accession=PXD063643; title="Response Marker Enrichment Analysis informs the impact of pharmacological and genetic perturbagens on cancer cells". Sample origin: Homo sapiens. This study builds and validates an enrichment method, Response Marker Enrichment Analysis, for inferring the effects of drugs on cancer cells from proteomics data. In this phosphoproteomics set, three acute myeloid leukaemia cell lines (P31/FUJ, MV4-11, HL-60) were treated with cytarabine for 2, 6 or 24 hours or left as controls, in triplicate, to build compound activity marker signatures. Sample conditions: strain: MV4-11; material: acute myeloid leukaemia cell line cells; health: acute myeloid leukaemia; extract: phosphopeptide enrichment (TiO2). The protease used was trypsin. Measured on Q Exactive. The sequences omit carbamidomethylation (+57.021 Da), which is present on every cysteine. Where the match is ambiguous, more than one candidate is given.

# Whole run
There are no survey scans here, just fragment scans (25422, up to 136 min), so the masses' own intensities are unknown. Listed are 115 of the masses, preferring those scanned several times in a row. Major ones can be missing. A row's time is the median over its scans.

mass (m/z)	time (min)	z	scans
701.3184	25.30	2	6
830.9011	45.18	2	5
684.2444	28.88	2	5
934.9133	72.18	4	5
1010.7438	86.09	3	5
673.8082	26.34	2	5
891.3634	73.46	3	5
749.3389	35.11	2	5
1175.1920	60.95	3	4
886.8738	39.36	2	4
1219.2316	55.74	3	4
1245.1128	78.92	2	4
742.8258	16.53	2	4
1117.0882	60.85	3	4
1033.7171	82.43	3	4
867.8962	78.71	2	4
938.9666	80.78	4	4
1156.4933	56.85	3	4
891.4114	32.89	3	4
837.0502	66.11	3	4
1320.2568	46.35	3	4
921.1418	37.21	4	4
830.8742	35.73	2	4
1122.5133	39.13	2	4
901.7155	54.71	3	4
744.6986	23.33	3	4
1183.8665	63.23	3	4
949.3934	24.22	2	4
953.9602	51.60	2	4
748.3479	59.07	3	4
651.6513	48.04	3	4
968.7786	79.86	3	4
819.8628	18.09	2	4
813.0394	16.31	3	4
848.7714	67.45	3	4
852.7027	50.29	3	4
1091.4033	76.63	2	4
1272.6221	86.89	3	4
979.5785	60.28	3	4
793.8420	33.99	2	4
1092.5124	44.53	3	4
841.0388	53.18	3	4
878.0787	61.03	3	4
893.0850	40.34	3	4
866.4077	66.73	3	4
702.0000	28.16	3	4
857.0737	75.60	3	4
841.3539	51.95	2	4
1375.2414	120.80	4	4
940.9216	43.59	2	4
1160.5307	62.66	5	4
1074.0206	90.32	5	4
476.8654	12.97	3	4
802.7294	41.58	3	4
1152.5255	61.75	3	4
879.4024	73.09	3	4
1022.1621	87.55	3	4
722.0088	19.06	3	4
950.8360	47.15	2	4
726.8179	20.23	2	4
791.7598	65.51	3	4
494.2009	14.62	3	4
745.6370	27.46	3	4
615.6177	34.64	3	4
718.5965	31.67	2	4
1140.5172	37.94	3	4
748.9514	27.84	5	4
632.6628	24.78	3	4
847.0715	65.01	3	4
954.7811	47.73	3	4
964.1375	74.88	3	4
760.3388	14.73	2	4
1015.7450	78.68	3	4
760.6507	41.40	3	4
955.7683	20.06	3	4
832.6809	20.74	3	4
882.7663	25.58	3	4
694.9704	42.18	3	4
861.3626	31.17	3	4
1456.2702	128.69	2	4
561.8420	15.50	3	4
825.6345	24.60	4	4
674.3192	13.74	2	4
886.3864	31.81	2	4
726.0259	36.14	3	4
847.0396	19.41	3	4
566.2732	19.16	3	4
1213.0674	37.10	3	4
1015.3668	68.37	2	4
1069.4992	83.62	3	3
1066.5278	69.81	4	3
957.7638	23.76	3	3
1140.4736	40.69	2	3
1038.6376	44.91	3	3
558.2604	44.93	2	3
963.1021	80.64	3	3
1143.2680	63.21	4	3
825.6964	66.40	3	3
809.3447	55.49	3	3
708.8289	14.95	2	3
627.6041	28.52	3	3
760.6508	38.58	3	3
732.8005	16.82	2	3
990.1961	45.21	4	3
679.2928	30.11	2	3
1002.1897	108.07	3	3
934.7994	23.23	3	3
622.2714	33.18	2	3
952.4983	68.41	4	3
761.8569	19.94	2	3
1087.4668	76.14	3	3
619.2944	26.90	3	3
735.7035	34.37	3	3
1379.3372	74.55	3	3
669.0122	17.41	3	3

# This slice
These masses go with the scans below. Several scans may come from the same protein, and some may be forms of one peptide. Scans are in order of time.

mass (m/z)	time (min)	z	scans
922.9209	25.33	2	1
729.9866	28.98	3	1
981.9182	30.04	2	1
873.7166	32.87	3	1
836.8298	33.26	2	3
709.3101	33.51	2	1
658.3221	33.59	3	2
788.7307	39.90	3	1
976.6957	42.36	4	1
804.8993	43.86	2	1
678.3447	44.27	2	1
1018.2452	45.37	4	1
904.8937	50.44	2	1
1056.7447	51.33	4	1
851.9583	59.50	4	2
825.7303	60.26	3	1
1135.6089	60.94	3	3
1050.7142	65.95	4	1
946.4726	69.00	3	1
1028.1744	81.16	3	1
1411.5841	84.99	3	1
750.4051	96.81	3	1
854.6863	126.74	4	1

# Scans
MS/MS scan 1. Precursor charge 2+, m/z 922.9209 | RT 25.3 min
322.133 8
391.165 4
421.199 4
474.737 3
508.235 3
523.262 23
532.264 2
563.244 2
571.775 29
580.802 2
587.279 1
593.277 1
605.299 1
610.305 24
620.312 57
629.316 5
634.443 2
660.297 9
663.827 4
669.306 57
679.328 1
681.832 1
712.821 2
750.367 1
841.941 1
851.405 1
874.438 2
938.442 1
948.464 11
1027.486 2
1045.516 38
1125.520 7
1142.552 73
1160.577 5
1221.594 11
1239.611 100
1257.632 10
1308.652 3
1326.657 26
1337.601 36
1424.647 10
Possible peptides: {"SSFVSPPPPTAS[Phospho]PHSNR": "95%"}
Protein: Interferon regulatory factor 2-binding protein 2 (IRF2BP2, Q7Z5L9)
Peak annotations:
474.737	y(9)-H3PO4 2+
508.235	b(5)
523.262	y(10)-H3PO4 2+
563.244	y(10)-H2O 2+
587.279	b(6)-H2O
593.277	y(5)-NH3
605.299	b(6)
610.305	y(5)
620.312	y(12)-H3PO4 2+
660.297	y(12)-H2O 2+
663.827	y(13)-H3PO4 2+
669.306	y(12) 2+
679.328	y(6)-H3PO4
712.821	y(13) 2+
750.367	y(7)-H3PO4
851.405	y(8)-H3PO4
948.464	y(9)-H3PO4
1045.516	y(10)-H3PO4
1142.552	y(11)-H3PO4
1239.611	y(12)-H3PO4
1326.657	y(13)-H3PO4
1337.601	y(12)
1424.647	y(13)

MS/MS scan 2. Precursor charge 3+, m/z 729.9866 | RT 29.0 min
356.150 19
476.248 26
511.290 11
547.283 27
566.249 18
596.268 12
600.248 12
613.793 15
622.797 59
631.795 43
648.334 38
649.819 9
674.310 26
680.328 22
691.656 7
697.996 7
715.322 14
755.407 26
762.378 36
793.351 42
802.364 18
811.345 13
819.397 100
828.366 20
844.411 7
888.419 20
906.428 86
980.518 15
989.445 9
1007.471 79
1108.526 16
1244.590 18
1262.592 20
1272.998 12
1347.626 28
Possible peptides: {"S[Phospho]TGQLNMNPGTTSGNTATAER": "50%", "ST[Phospho]GQLNMNPGTTSGNTATAER": "40%"}
The site of the modification is ambiguous.
Protein: Protein furry homolog (FRY, Q5TBA9)
Peak annotations (top candidate):
356.150	b(4)-H3PO4
476.248	y(4)
547.283	y(5)
622.797	y(13)-H2O 2+
631.795	y(13) 2+
648.334	y(6)
762.378	y(7)
802.364	y(8)-NH3
819.397	y(8)
828.366	b(8)-H3PO4
888.419	y(9)-H2O
906.428	y(9)
1007.471	y(10)
1108.526	y(11)
1244.590	y(13)-H2O
1262.592	y(13)

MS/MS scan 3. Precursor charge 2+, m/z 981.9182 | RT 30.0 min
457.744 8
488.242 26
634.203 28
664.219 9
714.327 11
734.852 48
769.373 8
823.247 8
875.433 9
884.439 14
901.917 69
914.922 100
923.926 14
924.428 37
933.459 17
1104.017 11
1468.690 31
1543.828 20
Possible peptides: {"EPTS[Phospho]PPFRPCPEPDEK": "80%", "EPT[Phospho]SPPFRPCPEPDEK": "10%"}
The site of the modification is ambiguous.
Protein: Semaphorin-4C (SEMA4C, Q9C0C4)
Peak annotations (top candidate):
488.242	y(4)
714.327	y(6)
734.852	y(12) 2+
769.373	y(13)-H3PO4 2+
1468.690	y(12)

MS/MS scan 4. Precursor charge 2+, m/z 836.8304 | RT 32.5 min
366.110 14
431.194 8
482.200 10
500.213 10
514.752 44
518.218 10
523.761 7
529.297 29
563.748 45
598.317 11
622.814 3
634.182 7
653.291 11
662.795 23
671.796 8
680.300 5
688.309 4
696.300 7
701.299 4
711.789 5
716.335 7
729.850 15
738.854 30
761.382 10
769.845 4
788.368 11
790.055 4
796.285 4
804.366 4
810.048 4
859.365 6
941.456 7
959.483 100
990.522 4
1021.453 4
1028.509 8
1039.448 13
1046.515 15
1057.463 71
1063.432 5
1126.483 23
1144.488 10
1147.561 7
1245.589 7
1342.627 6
Possible peptides: {"YS[Phospho]PTSPTYS[Phospho]PTSPK": "85%", "YSPT[Phospho]SPTYS[Phospho]PTSPK": "10%"}
The site of the modification is ambiguous.
Protein: DNA-directed RNA polymerase II subunit RPB1 (POLR2A, P24928)
Peak annotations (top candidate):
431.194	b(4)-H3PO4
518.218	b(5)-H3PO4
523.761	y(10)-H3PO4 2+
529.297	y(5)
563.748	y(10)-H2O 2+
598.317	y(6)-H3PO4
622.814	y(12)-H3PO4 2+
662.795	y(12)-H2O 2+
671.796	y(12) 2+
696.300	y(6)
716.335	b(7)-H3PO4
761.382	y(7)-H3PO4
796.285	b(7)-H2O
859.365	y(7)
959.483	y(9)-H3PO4
1039.448	y(9)-H2O
1046.515	y(10)-H3PO4
1057.463	y(9)
1126.483	y(10)-H2O
1144.488	y(10)
1147.561	y(11)-H3PO4

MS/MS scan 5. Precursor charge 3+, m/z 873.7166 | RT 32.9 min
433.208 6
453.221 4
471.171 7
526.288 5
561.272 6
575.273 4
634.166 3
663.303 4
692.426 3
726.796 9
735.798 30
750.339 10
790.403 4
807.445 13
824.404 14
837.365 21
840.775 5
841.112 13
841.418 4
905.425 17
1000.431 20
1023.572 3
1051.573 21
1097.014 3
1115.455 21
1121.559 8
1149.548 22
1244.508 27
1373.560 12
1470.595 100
Possible peptides: {"RKS[Phospho]PLQDPFPEEDYSSTEGSGGR": "99%"}
Protein: Interferon alpha/beta receptor 2 (IFNAR2, P48551)
Peak annotations:
433.208	y(5)
453.221	b(7) 2+
471.171	internal PEED
526.288	b(9)-H3PO4 2+
575.273	b(9) 2+
663.303	y(7)
692.426	b(6)-H3PO4
726.796	y(14)-H2O 2+
735.798	y(14) 2+
750.339	y(8)
790.403	b(6)
807.445	b(7)-H3PO4
837.365	y(9)
905.425	b(7)
1000.431	y(10)
1051.573	b(9)-H3PO4
1115.455	y(11)
1149.548	b(9)
1244.508	y(12)
1373.560	y(13)
1470.595	y(14)

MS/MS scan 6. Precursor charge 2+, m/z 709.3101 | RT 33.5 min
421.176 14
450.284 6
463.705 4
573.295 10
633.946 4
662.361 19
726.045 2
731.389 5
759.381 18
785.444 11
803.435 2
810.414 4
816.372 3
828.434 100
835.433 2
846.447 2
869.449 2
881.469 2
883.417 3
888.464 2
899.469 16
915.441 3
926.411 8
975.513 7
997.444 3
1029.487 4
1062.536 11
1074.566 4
Possible peptides: {"[Acetyl]-SQYAPS[Phospho]PDFKR": "99%"}
Protein: Transmembrane protein 233 (TMEM233, B4DJY2)
Peak annotations:
421.176	b(3)
450.284	y(3)
463.705	y(7) 2+
662.361	y(5)
731.389	y(6)-H3PO4
828.434	y(7)-H3PO4
899.469	y(8)-H3PO4
926.411	y(7)
997.444	y(8)
1062.536	y(9)-H3PO4

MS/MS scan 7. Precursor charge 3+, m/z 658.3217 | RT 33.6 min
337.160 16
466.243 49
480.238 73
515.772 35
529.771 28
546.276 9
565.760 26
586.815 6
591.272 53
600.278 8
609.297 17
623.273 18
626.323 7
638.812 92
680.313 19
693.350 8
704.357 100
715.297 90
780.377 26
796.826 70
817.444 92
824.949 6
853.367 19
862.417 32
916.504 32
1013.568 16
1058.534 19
Possible peptides: {"AHQGTGAGIS[Phospho]PVILNSGEGK": "90%"}
Protein: mRNA-decapping enzyme 1B (DCP1B, Q8IZD4)
Peak annotations:
337.160	b(3)
480.238	b(11)-H3PO4 2+
529.771	b(12)-H3PO4 2+
591.272	y(6)
638.812	y(12)-NH3 2+
680.313	b(8)
704.357	y(7)
817.444	y(8)
862.417	b(10)-H3PO4
916.504	y(9)
1013.568	y(10)
1058.534	b(12)-H3PO4

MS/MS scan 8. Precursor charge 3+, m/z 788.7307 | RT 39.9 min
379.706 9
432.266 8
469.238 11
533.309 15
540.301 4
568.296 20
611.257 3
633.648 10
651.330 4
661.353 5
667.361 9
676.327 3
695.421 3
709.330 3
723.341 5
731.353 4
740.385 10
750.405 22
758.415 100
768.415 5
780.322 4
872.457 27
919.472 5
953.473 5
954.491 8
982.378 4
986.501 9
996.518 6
Possible peptides: {"VPEIEVTVEGPNNNNPQTSAVR": "90%"}
Protein: General transcription factor II-I (GTF2I, P78347)
Peak annotations:
379.706	y(7) 2+
533.309	y(5)
540.301	a(5)
568.296	b(5)
661.353	y(6)
667.361	b(6)
676.327	y(13)-NH3 2+
750.405	b(7)-H2O
758.415	y(7)
768.415	b(7)
872.457	y(8)
986.501	y(9)
996.518	b(9)

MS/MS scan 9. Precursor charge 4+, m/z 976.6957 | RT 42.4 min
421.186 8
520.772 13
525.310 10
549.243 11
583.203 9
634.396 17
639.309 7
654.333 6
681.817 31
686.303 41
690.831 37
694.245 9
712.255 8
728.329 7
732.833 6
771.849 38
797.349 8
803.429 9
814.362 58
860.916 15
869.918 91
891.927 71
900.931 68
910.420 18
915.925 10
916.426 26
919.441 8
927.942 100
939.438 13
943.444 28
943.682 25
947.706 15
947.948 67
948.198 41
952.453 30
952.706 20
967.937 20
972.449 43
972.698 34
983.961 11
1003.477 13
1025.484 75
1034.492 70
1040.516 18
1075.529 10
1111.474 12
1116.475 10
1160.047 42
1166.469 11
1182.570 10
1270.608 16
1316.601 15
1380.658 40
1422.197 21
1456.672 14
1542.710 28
Possible peptides: {"EN[Deamidated]GS[Phospho]GHEASLQLRPPPEPSTPVSGQDDLIQHQDMR": "85%"}
Protein: Cyclin-dependent kinase 13 (CDK13, Q14004)
Peak annotations:
421.186	y(3)
520.772	y(8) 2+
549.243	y(4)
681.817	b(13)-H3PO4 2+
686.303	y(5)
690.831	y(11)-H2O 2+
694.245	b(7)-H3PO4
728.329	y(12) 2+
771.849	y(13) 2+
797.349	y(6)-NH3
814.362	y(6)
860.916	y(15)-H2O 2+
869.918	y(15) 2+
891.927	b(17)-H3PO4 2+
910.420	y(7)-NH3
972.449	p-NH3 4+
972.698	p-NH3 4+ isotope
983.961	b(19)-H3PO4 2+
1003.477	y(18)-H2O 2+
1034.492	b(20)-H3PO4 2+
1040.516	y(8)
1270.608	y(10)
1380.658	y(11)-H2O
1542.710	y(13)

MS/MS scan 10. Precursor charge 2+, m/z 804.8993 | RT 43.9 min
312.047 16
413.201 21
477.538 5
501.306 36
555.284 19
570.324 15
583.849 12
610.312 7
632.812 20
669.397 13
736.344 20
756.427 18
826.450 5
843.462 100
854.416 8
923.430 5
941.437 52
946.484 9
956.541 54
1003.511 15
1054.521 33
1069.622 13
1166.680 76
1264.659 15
Possible peptides: {"AASDPLLSSVS[Phospho]PAVSK": "98%"}
Protein: Transcription factor E3 (TFE3, P19532)
Peak annotations:
413.201	internal SDPL
501.306	y(5)
555.284	b(6)
570.324	y(6)-H3PO4
583.849	y(12)-H3PO4 2+
669.397	y(7)-H3PO4
756.427	y(8)-H3PO4
843.462	y(9)-H3PO4
923.430	y(9)-H2O
941.437	y(9)
956.541	y(10)-H3PO4
1054.521	y(10)
1069.622	y(11)-H3PO4
1166.680	y(12)-H3PO4
1264.659	y(12)

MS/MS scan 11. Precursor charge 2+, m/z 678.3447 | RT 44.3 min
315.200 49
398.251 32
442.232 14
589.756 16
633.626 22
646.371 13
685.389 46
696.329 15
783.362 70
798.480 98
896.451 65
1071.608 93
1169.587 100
Possible peptides: {"SVSSVLSSLT[Phospho]PAK": "65%", "SVSSVLSS[Phospho]LTPAK": "20%"}
The site of the modification is ambiguous.
Protein: Metastasis-associated protein MTA1 (MTA1, Q13330)
Peak annotations (top candidate):
315.200	y(3)
442.232	b(5)-H2O
685.389	y(7)-H3PO4
696.329	y(6)
783.362	y(7)
798.480	y(8)-H3PO4
896.451	y(8)
1071.608	y(11)-H3PO4
1169.587	y(11)

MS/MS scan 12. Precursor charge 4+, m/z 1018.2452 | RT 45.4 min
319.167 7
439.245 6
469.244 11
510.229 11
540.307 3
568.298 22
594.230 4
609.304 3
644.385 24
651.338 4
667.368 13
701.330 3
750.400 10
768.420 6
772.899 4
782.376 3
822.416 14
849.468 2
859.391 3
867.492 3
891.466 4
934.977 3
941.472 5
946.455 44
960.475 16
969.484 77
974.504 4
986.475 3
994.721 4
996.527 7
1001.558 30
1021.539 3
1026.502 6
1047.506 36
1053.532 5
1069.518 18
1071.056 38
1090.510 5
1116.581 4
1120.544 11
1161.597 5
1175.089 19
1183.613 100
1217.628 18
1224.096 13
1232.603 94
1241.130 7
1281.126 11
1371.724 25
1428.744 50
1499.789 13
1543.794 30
Relative to scan 8, this peptide measures about 1705.78 Da heavier. Shared peaks include that scan's b(5), b(6), b(7) and b(9). Moved by the same mass, divided by the ion's charge: that scan's y(7) 2+ to 1232.603 (y(22) 2+ here).
Possible peptides: {"VPEIEVTVEGPNNNNPQTSAVRTPT[Phospho]QTN[Deamidated]GSNVPFKPR": "90%"}
Protein: General transcription factor II-I (GTF2I, P78347)
Peak annotations:
540.307	a(5)
568.298	b(5)
644.385	y(5)
667.368	b(6)
750.400	b(7)-H2O
768.420	b(7)
849.468	b(8)-H2O
867.492	b(8)
996.527	b(9)
1001.558	y(9)
1053.532	b(10)
1069.518	y(19) 2+
1071.056	y(20)-H3PO4 2+
1116.581	y(10)
1175.089	y(21)-H2O 2+
1183.613	y(22)-H3PO4 2+
1217.628	y(11)
1224.096	b(23) 2+
1232.603	y(22) 2+
1281.126	y(23)-NH3 2+
1428.744	y(13)-H3PO4

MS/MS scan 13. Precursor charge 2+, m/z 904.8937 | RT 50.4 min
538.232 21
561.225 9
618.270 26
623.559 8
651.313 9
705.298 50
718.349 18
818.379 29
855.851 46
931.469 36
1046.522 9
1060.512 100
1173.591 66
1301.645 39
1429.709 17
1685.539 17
Possible peptides: {"DS[Phospho]PQQLELLSGPCER": "99%"}
Protein: Interferon alpha/beta receptor 2 (IFNAR2, P48551)
Peak annotations:
538.232	b(5)-H3PO4
618.270	y(5)
651.313	b(6)-H3PO4
705.298	y(6)
818.379	y(7)
931.469	y(8)
1060.512	y(9)
1173.591	y(10)
1301.645	y(11)
1429.709	y(12)

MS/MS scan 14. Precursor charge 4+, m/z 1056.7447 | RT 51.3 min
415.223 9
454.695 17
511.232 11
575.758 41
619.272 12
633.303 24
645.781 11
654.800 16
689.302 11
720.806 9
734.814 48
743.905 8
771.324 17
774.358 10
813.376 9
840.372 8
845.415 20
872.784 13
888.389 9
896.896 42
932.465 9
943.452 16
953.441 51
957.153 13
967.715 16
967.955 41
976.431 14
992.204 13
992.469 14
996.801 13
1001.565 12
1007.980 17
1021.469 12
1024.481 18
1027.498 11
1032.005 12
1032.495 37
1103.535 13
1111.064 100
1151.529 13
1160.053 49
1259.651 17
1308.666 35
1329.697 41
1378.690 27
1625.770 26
Possible peptides: {"DREGPTDHLESACPLNLPLQNNHTAADMYLS[Phospho]PVRSPK": "40%", "DREGPTDHLESACPLNLPLQNNHTAADMYLSPVRS[Phospho]PK": "40%", "DREGPTDHLESACPLNLPLQNNHTAADMY[Phospho]LSPVRSPK": "10%"}
The site of the modification is ambiguous.
Protein: Retinoblastoma-associated protein (RB1, P06400)
Peak annotations (top candidate):
454.695	b(8) 2+
511.232	b(9) 2+
575.758	b(10) 2+
619.272	b(11) 2+
645.781	b(12)-H2O 2+
654.800	b(12) 2+
734.814	b(13) 2+
771.324	b(7)
888.389	b(16)-NH3 2+
896.896	b(16) 2+
953.441	b(17) 2+
1021.469	b(9)
1111.064	y(20)-H3PO4 2+
1151.529	y(20)-NH3 2+
1160.053	y(20) 2+
1329.697	y(24)-H3PO4 2+
1378.690	y(24) 2+

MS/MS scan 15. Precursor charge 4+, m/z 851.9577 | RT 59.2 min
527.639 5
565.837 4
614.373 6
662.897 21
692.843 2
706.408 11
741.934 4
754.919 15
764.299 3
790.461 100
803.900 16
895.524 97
Possible peptides: {"ILEGPQQSLSGS[Phospho]PLQPIPASPPPQIPPGLRPR": "40%", "ILEGPQQS[Phospho]LSGSPLQPIPASPPPQIPPGLRPR": "10%", "ILEGPQQSLS[Phospho]GSPLQPIPASPPPQIPPGLRPR": "10%"}
The site of the modification is ambiguous.
Protein: DNA-directed RNA polymerase I subunit RPA34 (POLR1G, O15446), if the peptide is right
Peak annotations (top candidate):
565.837	y(10) 2+
614.373	y(11) 2+
662.897	y(12) 2+
706.408	y(13) 2+
741.934	y(14) 2+
790.461	y(15) 2+
895.524	y(17) 2+

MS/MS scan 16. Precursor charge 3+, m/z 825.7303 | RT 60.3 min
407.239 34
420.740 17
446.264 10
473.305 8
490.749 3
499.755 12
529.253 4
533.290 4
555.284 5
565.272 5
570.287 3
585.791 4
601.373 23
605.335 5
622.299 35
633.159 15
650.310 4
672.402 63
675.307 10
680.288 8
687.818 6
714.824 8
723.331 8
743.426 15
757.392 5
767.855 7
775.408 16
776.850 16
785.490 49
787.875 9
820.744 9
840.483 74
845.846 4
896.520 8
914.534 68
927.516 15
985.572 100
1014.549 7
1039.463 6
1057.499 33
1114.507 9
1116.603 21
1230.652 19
Possible peptides: {"VHGLPTTS[Phospho]PSGMNMAELAQQVVK": "70%", "VHGLPTT[Phospho]SPSGMNMAELAQQVVK": "20%"}
The site of the modification is ambiguous.
Protein: Transcription factor EB (TFEB, P19484)
Peak annotations (top candidate):
407.239	b(4)
473.305	y(4)
601.373	y(5)
605.335	b(6)
672.402	y(6)
680.288	b(13) 2+
775.408	b(8)-H3PO4
785.490	y(7)
845.846	b(16) 2+
896.520	y(8)-H2O
914.534	y(8)
985.572	y(9)
1039.463	b(10)-H2O
1114.507	b(11)
1116.603	y(10)
1230.652	y(11)

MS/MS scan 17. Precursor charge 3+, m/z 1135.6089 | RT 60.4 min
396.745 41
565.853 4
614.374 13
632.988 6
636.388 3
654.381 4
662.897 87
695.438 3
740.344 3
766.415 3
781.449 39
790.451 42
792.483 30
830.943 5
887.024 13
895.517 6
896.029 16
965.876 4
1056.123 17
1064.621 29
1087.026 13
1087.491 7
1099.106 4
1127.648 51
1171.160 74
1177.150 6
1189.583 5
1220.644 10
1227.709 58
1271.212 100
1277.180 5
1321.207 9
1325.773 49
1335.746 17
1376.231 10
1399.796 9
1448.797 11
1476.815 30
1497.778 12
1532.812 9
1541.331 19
Possible peptides: {"ILEGPQQSLSGS[Phospho]PLQPIPASPPPQIPPGLRPR": "85%"}
Protein: DNA-directed RNA polymerase I subunit RPA34 (POLR1G, O15446)
Peak annotations:
396.745	y(7) 2+
565.853	y(10) 2+
614.374	y(11) 2+
654.381	y(12)-NH3 2+
662.897	y(12) 2+
695.438	y(6)
766.415	b(7)
781.449	y(15)-H2O 2+
790.451	y(15) 2+
792.483	y(7)
887.024	y(17)-NH3 2+
895.517	y(17) 2+
1056.123	y(20)-NH3 2+
1064.621	y(20) 2+
1127.648	y(22)-H3PO4 2+
1171.160	y(23)-H3PO4 2+
1227.709	y(11)
1271.212	y(25)-H3PO4 2+

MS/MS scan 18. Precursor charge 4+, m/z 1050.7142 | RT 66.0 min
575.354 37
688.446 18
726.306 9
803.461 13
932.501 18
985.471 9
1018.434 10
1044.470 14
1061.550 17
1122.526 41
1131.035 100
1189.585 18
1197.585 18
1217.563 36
Possible peptides: {"LT[Phospho]PLPEDNSM[Oxidation]NVDQDGDPSDRMEVQEQEEDISSLIR selected as M+2": "35%", "LTPLPEDNS[Phospho]M[Oxidation]NVDQDGDPSDRMEVQEQEEDISSLIR selected as M+2": "15%"}
The site of the modification is ambiguous.
Protein: DNA-dependent protein kinase catalytic subunit (PRKDC, P78527), if the peptide is right
Peak annotations (top candidate):
575.354	y(5)
688.446	y(6)
803.461	y(7)
932.501	y(8)
1061.550	y(9)
1122.526	y(19)-NH3 2+
1131.035	y(19) 2+
1189.585	y(10)

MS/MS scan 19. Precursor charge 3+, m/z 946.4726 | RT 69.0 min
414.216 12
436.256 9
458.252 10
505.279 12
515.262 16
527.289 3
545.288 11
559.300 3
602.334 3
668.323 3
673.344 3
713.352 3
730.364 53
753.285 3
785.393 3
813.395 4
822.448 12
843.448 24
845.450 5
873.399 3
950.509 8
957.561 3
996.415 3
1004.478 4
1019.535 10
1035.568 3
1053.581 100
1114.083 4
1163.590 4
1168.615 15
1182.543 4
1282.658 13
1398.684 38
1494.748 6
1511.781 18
Possible peptides: {"LHYTPPLQS[Phospho]PIIDNDPLLGQSPWR": "99%"}
Protein: Protein lin-9 homolog (LIN9, Q5TKA1)
Peak annotations:
414.216	b(3)
436.256	internal PPLQ
458.252	y(3)
515.262	b(4)
527.289	y(9) 2+
545.288	y(4)
668.323	internal PIIDND
673.344	y(5)
730.364	y(6)
822.448	b(7)
843.448	y(7)
950.509	b(8)
1019.535	b(9)-H3PO4
1035.568	y(9)-H2O
1053.581	y(9)
1168.615	y(10)
1282.658	y(11)

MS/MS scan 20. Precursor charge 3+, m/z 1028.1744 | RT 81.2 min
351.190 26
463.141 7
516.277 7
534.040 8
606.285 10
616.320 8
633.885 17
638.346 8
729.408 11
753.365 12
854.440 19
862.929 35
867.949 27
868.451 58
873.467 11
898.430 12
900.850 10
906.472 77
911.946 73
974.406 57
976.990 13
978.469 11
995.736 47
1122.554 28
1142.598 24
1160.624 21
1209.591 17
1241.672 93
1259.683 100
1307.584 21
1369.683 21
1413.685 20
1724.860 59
Possible peptides: {"KVDSSVLGSLSSVPLTGFSFS[Phospho]PGNSSLFGK selected as M+1": "85%"}
Protein: Nuclear pore complex protein Nup50 (NUP50, Q9UKX7)
Peak annotations:
516.277	internal PLTGF
616.320	b(6)
638.346	y(6)
729.408	b(7)
862.929	y(17)-H3PO4 2+
873.467	b(9)
906.472	y(9)
1122.554	y(11)-H3PO4
1142.598	b(12)-H2O
1160.624	b(12)
1209.591	y(12)-H3PO4
1241.672	b(13)-H2O
1259.683	b(13)
1307.584	y(12)
1413.685	y(14)-H3PO4
1724.860	y(17)-H3PO4

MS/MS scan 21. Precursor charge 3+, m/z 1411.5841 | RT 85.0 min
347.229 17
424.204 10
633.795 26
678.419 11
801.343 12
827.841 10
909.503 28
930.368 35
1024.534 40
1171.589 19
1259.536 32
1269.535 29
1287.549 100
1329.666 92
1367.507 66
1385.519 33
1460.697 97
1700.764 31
Possible peptides: {"SGSGS[Phospho]IDDDRDSLPEWCLEDAEEEMGTFDSSGAFLSLK": "25%", "SGS[Phospho]GSIDDDRDSLPEWCLEDAEEEMGTFDSSGAFLSLK": "20%", "S[Phospho]GSGSIDDDRDSLPEWCLEDAEEEMGTFDSSGAFLSLK": "5%"}
The site of the modification is ambiguous.
Protein: GRB10-interacting GYF protein 2 (GIGYF2, Q6Y7W6), if the peptide is right
Peak annotations (top candidate):
347.229	y(3)
678.419	y(6)
909.503	y(9)
930.368	b(17)-H3PO4 2+
1024.534	y(10)
1171.589	y(11)
1287.549	b(13)-H3PO4
1329.666	y(13)
1367.507	b(13)-H2O
1385.519	b(13)
1460.697	y(14)
1700.764	y(16)-H2O

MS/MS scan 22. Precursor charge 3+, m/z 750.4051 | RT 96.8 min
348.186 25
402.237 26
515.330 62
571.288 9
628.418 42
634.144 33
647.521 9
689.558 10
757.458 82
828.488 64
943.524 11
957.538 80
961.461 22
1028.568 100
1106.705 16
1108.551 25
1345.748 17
Possible peptides: {"LYAVWAEAGFLAEAELLNLR": "99%"}
Protein: Transketolase (TKT, P29401)
Peak annotations:
348.186	b(3)
515.330	y(4)
628.418	y(5)
757.458	y(6)
828.488	y(7)
957.538	y(8)
961.461	b(9)
1028.568	y(9)
1108.551	b(10)
1345.748	y(12)

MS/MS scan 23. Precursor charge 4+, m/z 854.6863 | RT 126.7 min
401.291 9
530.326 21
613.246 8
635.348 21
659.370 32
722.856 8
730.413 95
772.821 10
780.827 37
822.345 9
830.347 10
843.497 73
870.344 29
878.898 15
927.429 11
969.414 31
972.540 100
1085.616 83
Possible peptides: {"SHMQEQEVGDGTNFVLVFAGALLELAEELLR": "90%"}
Protein: T-complex protein 1 subunit theta (CCT8, P50990)
Peak annotations:
401.291	y(3)
530.326	y(4)
613.246	b(5)
659.370	y(5)
730.413	y(6)
780.827	b(14) 2+
830.347	b(15) 2+
843.497	y(7)
870.344	b(7)
927.429	b(17)-H2O 2+
969.414	b(8)
972.540	y(8)
1085.616	y(9)

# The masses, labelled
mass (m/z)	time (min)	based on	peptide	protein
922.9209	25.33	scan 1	SSFVSPPPPTAS[Phospho]PHSNR	IRF2BP2
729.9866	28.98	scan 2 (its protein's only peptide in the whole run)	S[Phospho]TGQLNMNPGTTSGNTATAER (site uncertain)	FRY (rests on one peptide)
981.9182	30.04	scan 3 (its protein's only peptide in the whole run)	EPTS[Phospho]PPFRPCPEPDEK (site uncertain)	SEMA4C (rests on one peptide)
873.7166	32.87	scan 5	RKS[Phospho]PLQDPFPEEDYSSTEGSGGR	IFNAR2
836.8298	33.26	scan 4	YS[Phospho]PTSPTYS[Phospho]PTSPK (site uncertain)	POLR2A
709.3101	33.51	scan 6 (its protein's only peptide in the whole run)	[Acetyl]-SQYAPS[Phospho]PDFKR	TMEM233 (rests on one peptide)
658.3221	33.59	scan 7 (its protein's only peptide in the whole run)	AHQGTGAGIS[Phospho]PVILNSGEGK	DCP1B (rests on one peptide)
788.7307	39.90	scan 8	VPEIEVTVEGPNNNNPQTSAVR	GTF2I
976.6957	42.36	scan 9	EN[Deamidated]GS[Phospho]GHEASLQLRPPPEPSTPVSGQDDLIQHQDMR	CDK13
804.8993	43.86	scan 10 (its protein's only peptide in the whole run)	AASDPLLSSVS[Phospho]PAVSK	TFE3 (rests on one peptide)
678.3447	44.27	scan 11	SVSSVLSSLT[Phospho]PAK (site uncertain)	MTA1
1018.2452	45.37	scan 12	VPEIEVTVEGPNNNNPQTSAVRTPT[Phospho]QTN[Deamidated]GSNVPFKPR	GTF2I
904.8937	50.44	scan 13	DS[Phospho]PQQLELLSGPCER	IFNAR2
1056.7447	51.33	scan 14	DREGPTDHLESACPLNLPLQNNHTAADMYLS[Phospho]PVRSPK (site uncertain)	RB1
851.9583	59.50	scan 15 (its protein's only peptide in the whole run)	ILEGPQQSLSGS[Phospho]PLQPIPASPPPQIPPGLRPR (only a guess)	POLR1G, if the peptide is right (rests on one peptide)
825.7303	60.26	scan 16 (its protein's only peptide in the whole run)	VHGLPTTS[Phospho]PSGMNMAELAQQVVK (site uncertain)	TFEB (rests on one peptide)
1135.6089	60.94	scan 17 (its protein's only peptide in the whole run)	ILEGPQQSLSGS[Phospho]PLQPIPASPPPQIPPGLRPR	POLR1G (rests on one peptide)
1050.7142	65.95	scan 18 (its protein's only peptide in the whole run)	LT[Phospho]PLPEDNSM[Oxidation]NVDQDGDPSDRMEVQEQEEDISSLIR selected as M+2 (only a guess)	PRKDC, if the peptide is right (rests on one peptide)
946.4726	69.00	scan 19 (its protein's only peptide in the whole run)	LHYTPPLQS[Phospho]PIIDNDPLLGQSPWR	LIN9 (rests on one peptide)
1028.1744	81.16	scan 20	KVDSSVLGSLSSVPLTGFSFS[Phospho]PGNSSLFGK selected as M+1	NUP50
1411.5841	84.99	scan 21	SGSGS[Phospho]IDDDRDSLPEWCLEDAEEEMGTFDSSGAFLSLK (only a guess)	GIGYF2, if the peptide is right
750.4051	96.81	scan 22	LYAVWAEAGFLAEAELLNLR	TKT
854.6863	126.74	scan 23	SHMQEQEVGDGTNFVLVFAGALLELAEELLR	CCT8

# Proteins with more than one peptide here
- Scans 5 and 13: 2 peptides of Interferon alpha/beta receptor 2 (IFNAR2, P48551). These scans cover residues 383-420 of its 515 residues.
- Scans 8 and 12: 2 peptides of General transcription factor II-I (GTF2I, P78347). These scans cover residues 681-717 of its 998 residues.